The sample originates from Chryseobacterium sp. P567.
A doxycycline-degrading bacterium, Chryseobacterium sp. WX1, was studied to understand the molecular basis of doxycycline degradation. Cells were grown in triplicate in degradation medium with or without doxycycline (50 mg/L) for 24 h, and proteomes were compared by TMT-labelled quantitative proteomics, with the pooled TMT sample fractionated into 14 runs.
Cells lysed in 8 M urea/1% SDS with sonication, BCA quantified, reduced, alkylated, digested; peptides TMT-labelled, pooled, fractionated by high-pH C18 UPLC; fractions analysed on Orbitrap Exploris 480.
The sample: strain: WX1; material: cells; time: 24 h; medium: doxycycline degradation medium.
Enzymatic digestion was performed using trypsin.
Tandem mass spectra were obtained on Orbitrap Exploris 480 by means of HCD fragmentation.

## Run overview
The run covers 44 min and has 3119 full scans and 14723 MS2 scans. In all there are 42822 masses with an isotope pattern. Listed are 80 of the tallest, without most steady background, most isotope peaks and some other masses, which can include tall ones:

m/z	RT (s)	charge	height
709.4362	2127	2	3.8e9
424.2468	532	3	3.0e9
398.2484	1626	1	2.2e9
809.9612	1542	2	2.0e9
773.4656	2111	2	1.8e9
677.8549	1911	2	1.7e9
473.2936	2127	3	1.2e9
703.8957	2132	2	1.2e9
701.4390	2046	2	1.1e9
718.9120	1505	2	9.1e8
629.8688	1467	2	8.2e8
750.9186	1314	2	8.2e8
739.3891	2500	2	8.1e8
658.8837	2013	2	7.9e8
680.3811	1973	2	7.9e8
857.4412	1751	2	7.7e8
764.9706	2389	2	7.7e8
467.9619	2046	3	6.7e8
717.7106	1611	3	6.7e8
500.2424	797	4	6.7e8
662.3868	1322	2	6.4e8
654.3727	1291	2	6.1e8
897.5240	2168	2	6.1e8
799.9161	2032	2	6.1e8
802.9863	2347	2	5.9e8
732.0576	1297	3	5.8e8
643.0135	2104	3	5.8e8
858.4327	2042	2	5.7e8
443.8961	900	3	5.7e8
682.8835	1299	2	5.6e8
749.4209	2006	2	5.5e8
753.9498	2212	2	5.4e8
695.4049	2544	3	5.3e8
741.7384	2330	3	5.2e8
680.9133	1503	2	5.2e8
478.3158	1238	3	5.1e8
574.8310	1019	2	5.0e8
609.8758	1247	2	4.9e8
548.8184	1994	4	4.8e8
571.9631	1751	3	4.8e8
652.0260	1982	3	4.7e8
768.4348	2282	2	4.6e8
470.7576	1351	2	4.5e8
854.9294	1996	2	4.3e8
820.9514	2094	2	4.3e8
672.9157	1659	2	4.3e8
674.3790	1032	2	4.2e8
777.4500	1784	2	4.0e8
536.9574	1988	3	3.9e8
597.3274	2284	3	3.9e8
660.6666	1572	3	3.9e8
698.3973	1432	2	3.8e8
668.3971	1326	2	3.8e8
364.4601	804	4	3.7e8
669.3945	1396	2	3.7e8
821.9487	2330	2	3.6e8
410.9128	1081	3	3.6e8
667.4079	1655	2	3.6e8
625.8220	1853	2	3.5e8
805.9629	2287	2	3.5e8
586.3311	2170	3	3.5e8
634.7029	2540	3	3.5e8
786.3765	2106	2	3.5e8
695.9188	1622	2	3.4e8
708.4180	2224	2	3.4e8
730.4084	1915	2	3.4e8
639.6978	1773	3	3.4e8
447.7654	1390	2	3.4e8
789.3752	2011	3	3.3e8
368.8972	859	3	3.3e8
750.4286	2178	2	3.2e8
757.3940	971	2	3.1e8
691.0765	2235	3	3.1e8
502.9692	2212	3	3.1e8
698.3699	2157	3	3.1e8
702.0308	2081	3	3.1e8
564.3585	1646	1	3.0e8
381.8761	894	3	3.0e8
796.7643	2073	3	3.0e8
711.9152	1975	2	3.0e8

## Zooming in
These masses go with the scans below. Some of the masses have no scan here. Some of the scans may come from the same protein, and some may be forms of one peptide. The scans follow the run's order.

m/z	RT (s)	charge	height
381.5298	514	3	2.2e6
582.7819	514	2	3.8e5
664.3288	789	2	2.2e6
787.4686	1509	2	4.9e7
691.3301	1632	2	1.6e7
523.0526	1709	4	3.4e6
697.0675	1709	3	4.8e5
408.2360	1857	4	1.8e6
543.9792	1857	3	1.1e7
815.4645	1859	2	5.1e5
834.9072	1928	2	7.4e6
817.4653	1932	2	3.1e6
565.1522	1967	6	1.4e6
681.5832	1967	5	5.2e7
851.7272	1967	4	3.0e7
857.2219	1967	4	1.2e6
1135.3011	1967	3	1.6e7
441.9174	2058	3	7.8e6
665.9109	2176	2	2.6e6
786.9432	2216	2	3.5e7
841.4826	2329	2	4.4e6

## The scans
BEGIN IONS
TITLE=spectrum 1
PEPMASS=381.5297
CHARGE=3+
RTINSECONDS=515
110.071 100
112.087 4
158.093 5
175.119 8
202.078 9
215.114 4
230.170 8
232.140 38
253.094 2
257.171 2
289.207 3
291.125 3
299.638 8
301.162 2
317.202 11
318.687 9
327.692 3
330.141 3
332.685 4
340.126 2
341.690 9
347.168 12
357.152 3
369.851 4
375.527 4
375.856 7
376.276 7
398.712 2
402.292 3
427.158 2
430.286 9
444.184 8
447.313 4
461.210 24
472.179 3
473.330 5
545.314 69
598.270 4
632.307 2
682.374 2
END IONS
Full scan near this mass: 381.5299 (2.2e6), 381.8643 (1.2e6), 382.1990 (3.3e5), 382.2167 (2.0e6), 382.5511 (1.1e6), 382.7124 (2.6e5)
Peptide: [TMT6plex]-SLDHNDGR (confidence 0.99)
Ion assignments: imm. H 110.071; imm. R-NH3 112.087; y1-NH3 158.093; y1 175.119; y2-NH3 215.114; cleaved tag 230.170; y2 232.140; int DH 253.094; a1 289.207; y5-NH3++ 291.125; y5++ 299.638; b1 317.202; y3-NH3 330.141; b4-H2O++ 332.685; b4++ 341.690; y3 347.168; y6++ 357.152; parent-H2O+++ 375.527; parent-NH3+++ 375.856; b5++ 398.712; a2 402.292; b2 430.286; y4-NH3 444.184; y4 461.210; b3 545.314; y5 598.270; b4 682.374

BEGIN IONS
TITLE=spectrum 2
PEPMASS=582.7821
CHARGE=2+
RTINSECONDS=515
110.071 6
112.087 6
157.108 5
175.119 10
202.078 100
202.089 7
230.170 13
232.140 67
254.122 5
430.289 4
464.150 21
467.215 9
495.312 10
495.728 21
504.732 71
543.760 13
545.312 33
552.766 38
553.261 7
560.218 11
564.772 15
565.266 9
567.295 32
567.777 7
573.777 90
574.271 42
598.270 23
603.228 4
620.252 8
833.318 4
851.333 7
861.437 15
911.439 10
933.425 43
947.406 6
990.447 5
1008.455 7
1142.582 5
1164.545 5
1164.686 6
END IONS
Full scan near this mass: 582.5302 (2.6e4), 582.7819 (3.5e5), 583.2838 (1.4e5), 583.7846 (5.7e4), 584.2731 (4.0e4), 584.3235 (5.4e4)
Relative to scan 1, this peptide measures about 21.98 Da heavier. Recurring here: that scan's b2, y1, y2 and y5. Shifted by that mass: that scan's b3 to 567.295.
Peptide: [TMT6plex]-SLDHNDGR, carrying a sodium ion in place of a proton (+21.982 Da) at an undetermined site (confidence 0.90)
Ion assignments: imm. H 110.071; imm. R-NH3 112.087; y1-H2O 157.108; y1 175.119; cleaved tag 230.170; y2 232.140; b2 430.289; b6++ 467.215; b7++ 495.728; b3 567.295; parent-H2O++ 573.777; parent-NH3++ 574.271; y5 598.270; b6 933.425; b7 990.447

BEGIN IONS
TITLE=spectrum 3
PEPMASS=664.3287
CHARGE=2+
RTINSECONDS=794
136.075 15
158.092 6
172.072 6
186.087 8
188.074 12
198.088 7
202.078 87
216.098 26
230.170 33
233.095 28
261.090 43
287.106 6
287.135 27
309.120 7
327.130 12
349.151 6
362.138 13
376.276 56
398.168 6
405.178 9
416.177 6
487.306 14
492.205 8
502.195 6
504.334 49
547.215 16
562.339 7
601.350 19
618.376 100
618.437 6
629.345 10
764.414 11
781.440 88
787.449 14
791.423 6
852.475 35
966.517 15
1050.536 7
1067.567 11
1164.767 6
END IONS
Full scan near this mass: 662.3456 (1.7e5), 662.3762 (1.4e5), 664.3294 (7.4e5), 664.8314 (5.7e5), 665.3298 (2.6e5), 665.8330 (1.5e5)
Peptide: METNAYNQK[TMT6plex] (confidence 0.99)
Ion assignments: imm. Y 136.075; int NA-CO 158.092; int NA 186.087; int TN-H2O 198.088; int TN 216.098; cleaved tag 230.170; a2 233.095; b2 261.090; int TNA 287.135; int NAY 349.151; b3 362.138; y1 376.276; int ETNA 416.177; y2-NH3 487.306; y2 504.334; b5 547.215; y3-NH3 601.350; y3 618.376; y4-NH3 764.414; y4 781.440; y5 852.475; y6 966.517; y7-NH3 1050.536; y7 1067.567

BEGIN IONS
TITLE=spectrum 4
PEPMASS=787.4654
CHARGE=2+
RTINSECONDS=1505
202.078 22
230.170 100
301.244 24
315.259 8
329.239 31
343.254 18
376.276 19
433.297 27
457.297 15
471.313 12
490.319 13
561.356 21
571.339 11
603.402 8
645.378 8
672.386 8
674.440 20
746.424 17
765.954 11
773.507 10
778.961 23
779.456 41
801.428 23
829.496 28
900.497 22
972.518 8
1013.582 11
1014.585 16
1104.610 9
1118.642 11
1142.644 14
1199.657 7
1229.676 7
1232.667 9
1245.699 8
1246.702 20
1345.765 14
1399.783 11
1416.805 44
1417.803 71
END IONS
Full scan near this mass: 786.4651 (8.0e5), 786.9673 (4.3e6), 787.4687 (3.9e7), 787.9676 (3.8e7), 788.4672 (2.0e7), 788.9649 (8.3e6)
Peptide: [TMT6plex]-VQNTEVLQGK[TMT6plex] (confidence 0.99)
Ion assignments: cleaved tag 230.170; a1 301.244; b1 329.239; y1 376.276; y2 433.297; b2 457.297; y3 561.356; b3 571.339; b4 672.386; y4 674.440; y5 773.507; parent-NH3++ 778.961; parent-NH3++ isotope 779.456; b5 801.428; b6 900.497; b7 1013.582; y9 1245.699

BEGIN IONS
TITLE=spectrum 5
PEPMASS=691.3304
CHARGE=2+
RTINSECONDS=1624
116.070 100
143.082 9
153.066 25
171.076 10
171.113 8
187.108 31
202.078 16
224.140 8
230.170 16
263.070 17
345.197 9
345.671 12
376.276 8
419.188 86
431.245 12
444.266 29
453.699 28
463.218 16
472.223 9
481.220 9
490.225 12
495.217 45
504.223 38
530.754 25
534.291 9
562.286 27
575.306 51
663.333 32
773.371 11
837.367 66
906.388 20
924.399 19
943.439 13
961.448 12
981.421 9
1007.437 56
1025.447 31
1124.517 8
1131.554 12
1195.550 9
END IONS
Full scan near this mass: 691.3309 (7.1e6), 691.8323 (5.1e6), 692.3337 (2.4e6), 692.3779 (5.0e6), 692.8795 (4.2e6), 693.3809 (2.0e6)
Peptide: [TMT6plex]-DVMDM[Oxidation]STVAAP (confidence 0.98)
Ion assignments: y1 116.070; int AA 143.082; int VA 171.113; y2 187.108; cleaved tag 230.170; int DM[Oxidation] 263.070; b1 345.197; b2 444.266; b3 575.306; b5-CH4SO 773.371; b5 837.367; b6-H2O 906.388; b6 924.399; b7-CH4SO 961.448; b7-H2O 1007.437; b7 1025.447; b8 1124.517; b9-CH4SO 1131.554; b9 1195.550

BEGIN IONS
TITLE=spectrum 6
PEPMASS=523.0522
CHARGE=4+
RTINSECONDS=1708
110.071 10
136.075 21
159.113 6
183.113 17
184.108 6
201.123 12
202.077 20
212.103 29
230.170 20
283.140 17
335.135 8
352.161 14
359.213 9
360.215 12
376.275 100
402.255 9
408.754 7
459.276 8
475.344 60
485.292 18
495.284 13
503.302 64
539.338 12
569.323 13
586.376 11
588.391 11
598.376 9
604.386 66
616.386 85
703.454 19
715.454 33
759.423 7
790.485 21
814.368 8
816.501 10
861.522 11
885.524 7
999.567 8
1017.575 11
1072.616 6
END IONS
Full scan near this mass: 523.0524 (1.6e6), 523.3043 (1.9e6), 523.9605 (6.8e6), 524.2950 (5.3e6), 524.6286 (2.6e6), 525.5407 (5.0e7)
Peptide: [TMT6plex]-ATTIVTSNPNASVEVK[TMT6plex] (confidence 0.99)
Ion assignments: int VT-H2O 183.113; int NP-CO 184.108; int VT 201.123; int NP 212.103; cleaved tag 230.170; int PNA 283.140; y1 376.275; b2 402.255; y2 475.344; b3-H2O 485.292; b3 503.302; y3-H2O 586.376; a4 588.391; b4-H2O 598.376; y3 604.386; b4 616.386; y4 703.454; b5 715.454; y5 790.485; b6 816.501; y6 861.522; b7-H2O 885.524; b8-H2O 999.567; b8 1017.575; y8 1072.616

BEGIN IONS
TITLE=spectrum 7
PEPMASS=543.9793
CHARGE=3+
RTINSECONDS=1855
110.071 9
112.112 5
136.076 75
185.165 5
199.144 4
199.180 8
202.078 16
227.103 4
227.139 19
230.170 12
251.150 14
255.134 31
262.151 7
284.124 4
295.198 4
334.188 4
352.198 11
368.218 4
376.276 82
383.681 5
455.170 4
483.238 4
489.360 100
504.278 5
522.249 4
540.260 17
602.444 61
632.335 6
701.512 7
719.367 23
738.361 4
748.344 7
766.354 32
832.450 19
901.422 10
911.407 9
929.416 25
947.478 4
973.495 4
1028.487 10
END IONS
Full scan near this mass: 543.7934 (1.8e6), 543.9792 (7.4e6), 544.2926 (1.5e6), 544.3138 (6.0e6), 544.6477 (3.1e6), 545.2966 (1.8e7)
Peptide: IHTMGPEYVIIK[TMT6plex] (confidence 0.99)
Ion assignments: imm. H 110.071; imm. Y 136.076; int PE 227.103; cleaved tag 230.170; b2 251.150; int GPE 284.124; b3-H2O 334.188; b3 352.198; y1 376.276; b7++ 383.681; b4 483.238; y2 489.360; b5-H2O 522.249; b5 540.260; y3 602.444; y4 701.512; a7 738.361; b7-H2O 748.344; b7 766.354; a8 901.422; b8-H2O 911.407; b8 929.416; b9 1028.487

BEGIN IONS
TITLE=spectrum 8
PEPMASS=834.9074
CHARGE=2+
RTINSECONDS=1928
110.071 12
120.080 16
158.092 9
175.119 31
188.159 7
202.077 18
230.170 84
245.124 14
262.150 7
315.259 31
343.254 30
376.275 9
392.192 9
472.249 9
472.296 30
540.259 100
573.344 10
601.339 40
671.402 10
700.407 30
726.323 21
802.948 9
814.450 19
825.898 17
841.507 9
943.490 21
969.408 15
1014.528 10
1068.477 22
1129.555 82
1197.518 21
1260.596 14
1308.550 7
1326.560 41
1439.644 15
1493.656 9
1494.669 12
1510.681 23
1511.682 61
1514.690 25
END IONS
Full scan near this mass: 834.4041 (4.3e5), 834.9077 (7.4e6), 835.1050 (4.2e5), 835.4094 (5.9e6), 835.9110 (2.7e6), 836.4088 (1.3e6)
Peptide: [TMT6plex]-IEEVNEADMFSR (confidence 0.99)
Ion assignments: imm. F 120.080; y1-NH3 158.092; y1 175.119; cleaved tag 230.170; y2-NH3 245.124; y2 262.150; a1 315.259; b1 343.254; y3-NH3 392.192; b2 472.296; y4 540.259; a3 573.344; b3 601.339; b4 700.407; y6 726.323; b5 814.450; parent-H2O++ 825.898; b6 943.490; y8 969.408; b7 1014.528; y9 1068.477; b8 1129.555; y10 1197.518; b9 1260.596; y11-H2O 1308.550; y11 1326.560

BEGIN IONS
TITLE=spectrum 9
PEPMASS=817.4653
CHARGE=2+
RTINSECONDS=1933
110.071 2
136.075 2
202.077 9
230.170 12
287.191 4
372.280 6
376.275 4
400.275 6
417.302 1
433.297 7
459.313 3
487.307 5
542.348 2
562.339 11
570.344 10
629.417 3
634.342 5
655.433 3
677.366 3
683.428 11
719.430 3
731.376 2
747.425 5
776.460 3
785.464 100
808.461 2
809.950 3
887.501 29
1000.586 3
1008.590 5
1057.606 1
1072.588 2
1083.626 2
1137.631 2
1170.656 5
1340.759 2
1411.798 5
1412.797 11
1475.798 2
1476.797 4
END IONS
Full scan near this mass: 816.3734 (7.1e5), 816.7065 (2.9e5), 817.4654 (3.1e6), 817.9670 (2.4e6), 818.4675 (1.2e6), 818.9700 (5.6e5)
Peptide: [TMT6plex]-GISM[Oxidation]IPLDEGK[TMT6plex] (confidence 0.99)
Ion assignments: cleaved tag 230.170; b1 287.191; a2 372.280; y1 376.275; b2 400.275; y2 433.297; a3 459.313; b3 487.307; y3 562.339; b4-CH4SO 570.344; b4 634.342; y4 677.366; b5-CH4SO 683.428; a5 719.430; b5 747.425; parent-CH4SO++ 785.464; parent-H2O++ 808.461; y6 887.501; y7 1000.586; b8-CH4SO 1008.590; b8 1072.588; y8-CH4SO 1083.626; b9-CH4SO 1137.631; y9-CH4SO 1170.656

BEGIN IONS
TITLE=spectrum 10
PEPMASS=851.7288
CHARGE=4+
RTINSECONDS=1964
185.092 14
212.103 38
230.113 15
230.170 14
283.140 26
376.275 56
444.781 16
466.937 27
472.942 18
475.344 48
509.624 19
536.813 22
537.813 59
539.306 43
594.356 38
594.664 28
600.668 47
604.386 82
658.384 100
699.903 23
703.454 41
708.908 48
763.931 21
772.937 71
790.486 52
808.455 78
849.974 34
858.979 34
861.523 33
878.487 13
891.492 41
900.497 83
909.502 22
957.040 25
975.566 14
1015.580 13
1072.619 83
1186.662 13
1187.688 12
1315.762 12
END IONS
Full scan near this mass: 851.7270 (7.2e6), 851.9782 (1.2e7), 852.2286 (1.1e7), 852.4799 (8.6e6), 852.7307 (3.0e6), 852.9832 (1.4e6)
Compared with scan 6, the neutral mass is about 1314.71 Da heavier. Recurring here: scan 6's y1, y2, y3, y4, y5, y6 and y8.
Peptide: [TMT6plex]-K[TMT6plex]VSDADLQTQATTIVTSNPNASVEVK[TMT6plex] (confidence 0.99)
Ion assignments: int NP 212.103; int QT 230.113; cleaved tag 230.170; int PNA 283.140; y1 376.275; b4++ 444.781; y2 475.344; y8++ 536.813; b6++ 537.813; b7++ 594.356; y3 604.386; b8++ 658.384; b9-H2O++ 699.903; y4 703.454; b9++ 708.908; b10-H2O++ 763.931; b10++ 772.937; y5 790.486; b11++ 808.455; b12-H2O++ 849.974; b12++ 858.979; y6 861.523; b13-H2O++ 900.497; b13++ 909.502; b14-H2O++ 957.040; y7 975.566; b15++ 1015.580; y8 1072.619; y9 1186.662; b8 1315.762

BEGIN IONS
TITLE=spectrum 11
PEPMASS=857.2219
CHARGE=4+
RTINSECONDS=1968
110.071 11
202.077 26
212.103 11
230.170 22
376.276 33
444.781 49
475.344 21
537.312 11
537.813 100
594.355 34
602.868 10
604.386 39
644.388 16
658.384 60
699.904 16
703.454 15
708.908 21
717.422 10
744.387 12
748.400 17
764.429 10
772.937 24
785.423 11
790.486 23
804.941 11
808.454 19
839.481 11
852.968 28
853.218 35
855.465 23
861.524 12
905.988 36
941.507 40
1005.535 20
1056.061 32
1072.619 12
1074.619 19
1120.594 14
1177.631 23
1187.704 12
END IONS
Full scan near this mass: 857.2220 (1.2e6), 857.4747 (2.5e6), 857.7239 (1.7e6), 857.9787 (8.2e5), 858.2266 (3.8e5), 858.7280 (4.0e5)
Peptide: unknown

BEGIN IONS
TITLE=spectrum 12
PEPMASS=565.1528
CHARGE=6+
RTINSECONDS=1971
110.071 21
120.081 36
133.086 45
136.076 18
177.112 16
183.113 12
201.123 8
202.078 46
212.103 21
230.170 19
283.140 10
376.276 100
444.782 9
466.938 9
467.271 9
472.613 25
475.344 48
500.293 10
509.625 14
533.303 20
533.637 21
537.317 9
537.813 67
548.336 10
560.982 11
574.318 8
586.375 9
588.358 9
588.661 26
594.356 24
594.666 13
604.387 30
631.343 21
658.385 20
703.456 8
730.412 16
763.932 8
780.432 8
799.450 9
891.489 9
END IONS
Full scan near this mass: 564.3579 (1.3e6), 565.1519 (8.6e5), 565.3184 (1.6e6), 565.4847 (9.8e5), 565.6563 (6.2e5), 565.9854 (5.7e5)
Peptide: [TMT6plex]-K[TMT6plex]VSDADLQT[Dehydrated]QATTIVTSNPNASVEVK[TMT6plex] (confidence 0.35)
Ion assignments: int VT-H2O 183.113; int VT 201.123; int QT[Dehydrated] 212.103; cleaved tag 230.170; int T[Dehydrated]QA 283.140; y1 376.276; b4++ 444.782; y2 475.344; b6++ 537.813; y3-H2O 586.375; b7++ 594.356; y3 604.387; b8++ 658.385; y4 703.456; b10++ 763.932; b11++ 799.450; b13-H2O++ 891.489

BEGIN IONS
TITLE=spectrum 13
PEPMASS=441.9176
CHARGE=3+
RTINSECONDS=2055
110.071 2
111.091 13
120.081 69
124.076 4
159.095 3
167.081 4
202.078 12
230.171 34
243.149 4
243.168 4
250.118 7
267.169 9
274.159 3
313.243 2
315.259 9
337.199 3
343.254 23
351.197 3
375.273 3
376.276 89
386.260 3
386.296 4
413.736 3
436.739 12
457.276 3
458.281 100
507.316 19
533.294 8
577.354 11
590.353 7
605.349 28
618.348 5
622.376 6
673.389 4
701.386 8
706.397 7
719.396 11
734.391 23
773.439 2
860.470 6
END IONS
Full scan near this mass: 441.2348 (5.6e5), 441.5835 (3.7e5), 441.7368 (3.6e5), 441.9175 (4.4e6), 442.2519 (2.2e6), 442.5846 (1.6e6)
Peptide: [TMT6plex]-IDFET[Dehydrated]MK[TMT6plex] (confidence 0.90)
Ion assignments: imm. F 120.081; cleaved tag 230.171; a1 315.259; b1 343.254; y4-H2O++ 351.197; y1 376.276; b2 458.281; y2 507.316; a3 577.354; y3 590.353; b3 605.349; y4-H2O 701.386; a4 706.397; y4 719.396; b4 734.391

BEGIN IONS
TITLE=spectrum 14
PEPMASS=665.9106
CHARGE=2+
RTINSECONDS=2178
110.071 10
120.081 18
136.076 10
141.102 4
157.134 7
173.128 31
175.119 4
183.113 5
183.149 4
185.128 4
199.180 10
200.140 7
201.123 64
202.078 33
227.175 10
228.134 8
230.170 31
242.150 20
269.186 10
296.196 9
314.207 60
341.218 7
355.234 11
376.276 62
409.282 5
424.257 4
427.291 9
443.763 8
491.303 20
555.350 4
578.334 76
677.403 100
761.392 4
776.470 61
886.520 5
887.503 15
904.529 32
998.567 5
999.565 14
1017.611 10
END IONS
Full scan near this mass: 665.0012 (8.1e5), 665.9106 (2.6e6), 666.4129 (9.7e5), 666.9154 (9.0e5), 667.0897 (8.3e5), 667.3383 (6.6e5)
Peptide: SLLLQVVSDK[TMT6plex] (confidence 0.99)
Ion assignments: a2 173.128; b2-H2O 183.113; int LL-CO 199.180; int QV-CO 200.140; b2 201.123; int LL 227.175; int QV 228.134; cleaved tag 230.170; int LQ 242.150; b3-H2O 296.196; b3 314.207; int LQV 341.218; int LLQ 355.234; y1 376.276; b4-H2O 409.282; b4 427.291; y6-H2O++ 443.763; y2 491.303; b5 555.350; y3 578.334; y4 677.403; y5 776.470; y6-H2O 886.520; y6-NH3 887.503; y6 904.529; y7 1017.611

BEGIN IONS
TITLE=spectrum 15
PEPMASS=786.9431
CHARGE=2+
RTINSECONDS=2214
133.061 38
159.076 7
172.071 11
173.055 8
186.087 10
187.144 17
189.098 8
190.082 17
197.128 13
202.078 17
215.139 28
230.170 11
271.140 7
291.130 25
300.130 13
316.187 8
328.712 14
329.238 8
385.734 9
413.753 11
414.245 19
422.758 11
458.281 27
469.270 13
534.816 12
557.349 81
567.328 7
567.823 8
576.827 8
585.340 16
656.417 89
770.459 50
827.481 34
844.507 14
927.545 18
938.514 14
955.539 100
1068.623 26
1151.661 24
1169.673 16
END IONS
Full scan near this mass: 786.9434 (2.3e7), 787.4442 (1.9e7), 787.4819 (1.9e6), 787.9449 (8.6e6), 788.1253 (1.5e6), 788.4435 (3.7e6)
Peptide: [TMT6plex]-VEVVNGQLTLTGN (confidence 0.99)
Ion assignments: y1 133.061; int TG 159.076; y2-H2O 172.071; y2-NH3 173.055; int GQ 186.087; int LT-CO 187.144; y2 190.082; int LT-H2O 197.128; int LT 215.139; cleaved tag 230.170; int VNG 271.140; y3 291.130; int NGQ 300.130; int TLT 316.187; b1 329.238; b2 458.281; b3 557.349; b4 656.417; b5 770.459; b6 827.481; a7 927.545; b7-NH3 938.514; b7 955.539; b8 1068.623; b9-H2O 1151.661; b9 1169.673

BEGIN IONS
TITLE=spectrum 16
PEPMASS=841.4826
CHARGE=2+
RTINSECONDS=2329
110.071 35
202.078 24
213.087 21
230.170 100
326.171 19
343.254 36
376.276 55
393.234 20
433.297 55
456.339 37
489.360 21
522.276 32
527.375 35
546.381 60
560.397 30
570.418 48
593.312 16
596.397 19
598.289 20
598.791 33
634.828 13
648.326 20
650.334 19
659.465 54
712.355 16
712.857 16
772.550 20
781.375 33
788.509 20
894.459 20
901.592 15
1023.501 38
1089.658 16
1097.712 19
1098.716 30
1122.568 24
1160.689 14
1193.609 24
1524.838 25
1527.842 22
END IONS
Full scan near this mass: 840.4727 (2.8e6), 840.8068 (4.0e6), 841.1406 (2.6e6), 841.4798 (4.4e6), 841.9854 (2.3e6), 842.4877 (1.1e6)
Peptide: [TMT6plex]-YEAGMIEVALK[TMT6plex] (confidence 0.99)
Ion assignments: cleaved tag 230.170; y1 376.276; b1 393.234; y2 489.360; b2 522.276; y3 560.397; b3 593.312; b4 650.334; y4 659.465; b5 781.375; y5 788.509; b6 894.459; y6 901.592; b7 1023.501; y8 1089.658; b8 1122.568; y9 1160.689; b9 1193.609

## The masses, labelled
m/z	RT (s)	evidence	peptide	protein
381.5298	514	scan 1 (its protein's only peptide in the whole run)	[TMT6plex]-SLDHNDGR	Uncharacterized protein (A0A411DL69) (rests on one peptide)
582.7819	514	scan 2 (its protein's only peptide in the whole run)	[TMT6plex]-SLDHNDGR + a sodium ion in place of a proton (+21.982 Da) (site open)	Uncharacterized protein (A0A411DL69) (rests on one peptide)
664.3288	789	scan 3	METNAYNQK[TMT6plex]	Uncharacterized protein (A0A1Z3W8G5)
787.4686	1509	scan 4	[TMT6plex]-VQNTEVLQGK[TMT6plex]	SDR family NAD(P)-dependent oxidoreductase (A0A411DKQ0)
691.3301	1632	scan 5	[TMT6plex]-DVMDM[Oxidation]STVAAP	BON domain-containing protein (A0A411DJK4)
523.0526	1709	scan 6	[TMT6plex]-ATTIVTSNPNASVEVK[TMT6plex]	BON domain-containing protein (A0A411DJK4)
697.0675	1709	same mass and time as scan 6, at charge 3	[TMT6plex]-ATTIVTSNPNASVEVK[TMT6plex]	BON domain-containing protein (A0A411DJK4)
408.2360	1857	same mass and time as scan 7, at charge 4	IHTMGPEYVIIK[TMT6plex]	Sugar kinase (A0A411DQR2)
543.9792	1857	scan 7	IHTMGPEYVIIK[TMT6plex]	Sugar kinase (A0A411DQR2)
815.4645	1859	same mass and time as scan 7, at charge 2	IHTMGPEYVIIK[TMT6plex]	Sugar kinase (A0A411DQR2)
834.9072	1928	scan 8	[TMT6plex]-IEEVNEADMFSR	Sugar kinase (A0A411DQR2)
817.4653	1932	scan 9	[TMT6plex]-GISM[Oxidation]IPLDEGK[TMT6plex]	SDR family NAD(P)-dependent oxidoreductase (A0A411DKQ0)
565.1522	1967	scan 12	[TMT6plex]-K[TMT6plex]VSDADLQT[Dehydrated]QATTIVTSNPNASVEVK[TMT6plex] (only a guess)	BON domain-containing protein (A0A411DJK4), if the peptide is right
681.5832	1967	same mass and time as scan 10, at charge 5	[TMT6plex]-K[TMT6plex]VSDADLQTQATTIVTSNPNASVEVK[TMT6plex]	BON domain-containing protein (A0A411DJK4)
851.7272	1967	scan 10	[TMT6plex]-K[TMT6plex]VSDADLQTQATTIVTSNPNASVEVK[TMT6plex]	BON domain-containing protein (A0A411DJK4)
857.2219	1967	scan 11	no label	-
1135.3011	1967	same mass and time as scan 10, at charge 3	[TMT6plex]-K[TMT6plex]VSDADLQTQATTIVTSNPNASVEVK[TMT6plex]	BON domain-containing protein (A0A411DJK4)
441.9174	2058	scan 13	[TMT6plex]-IDFET[Dehydrated]MK[TMT6plex]	Sugar kinase (A0A411DQR2)
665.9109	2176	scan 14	SLLLQVVSDK[TMT6plex]	SDR family NAD(P)-dependent oxidoreductase (A0A411DKQ0)
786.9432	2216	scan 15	[TMT6plex]-VEVVNGQLTLTGN	BON domain-containing protein (A0A411DJK4)
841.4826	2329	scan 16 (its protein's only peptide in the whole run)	[TMT6plex]-YEAGMIEVALK[TMT6plex]	DUF2797 domain-containing protein (A0A411DSE4) (rests on one peptide)

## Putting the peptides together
- Scans 4, 9 and 14: 3 peptides of SDR family NAD(P)-dependent oxidoreductase (EU348_06880, A0A411DKQ0, Chryseobacterium indologenes). These scans cover residues 1654-1663, 1884-1893 and 2308-2318 of its 2341 residues.
- Scans 5, 6, 10 and 15: 4 peptides of BON domain-containing protein (EU348_04810, A0A411DJK4, Chryseobacterium indologenes). These scans cover residues 24-49, 80-90 and 122-134 of its 162 residues. Scan 12 may belong here too.
- Scans 7, 8 and 13: 3 peptides of Sugar kinase (EU348_16525, A0A411DQR2, Chryseobacterium indologenes). These scans cover residues 193-204, 253-259 and 281-292 of its 307 residues.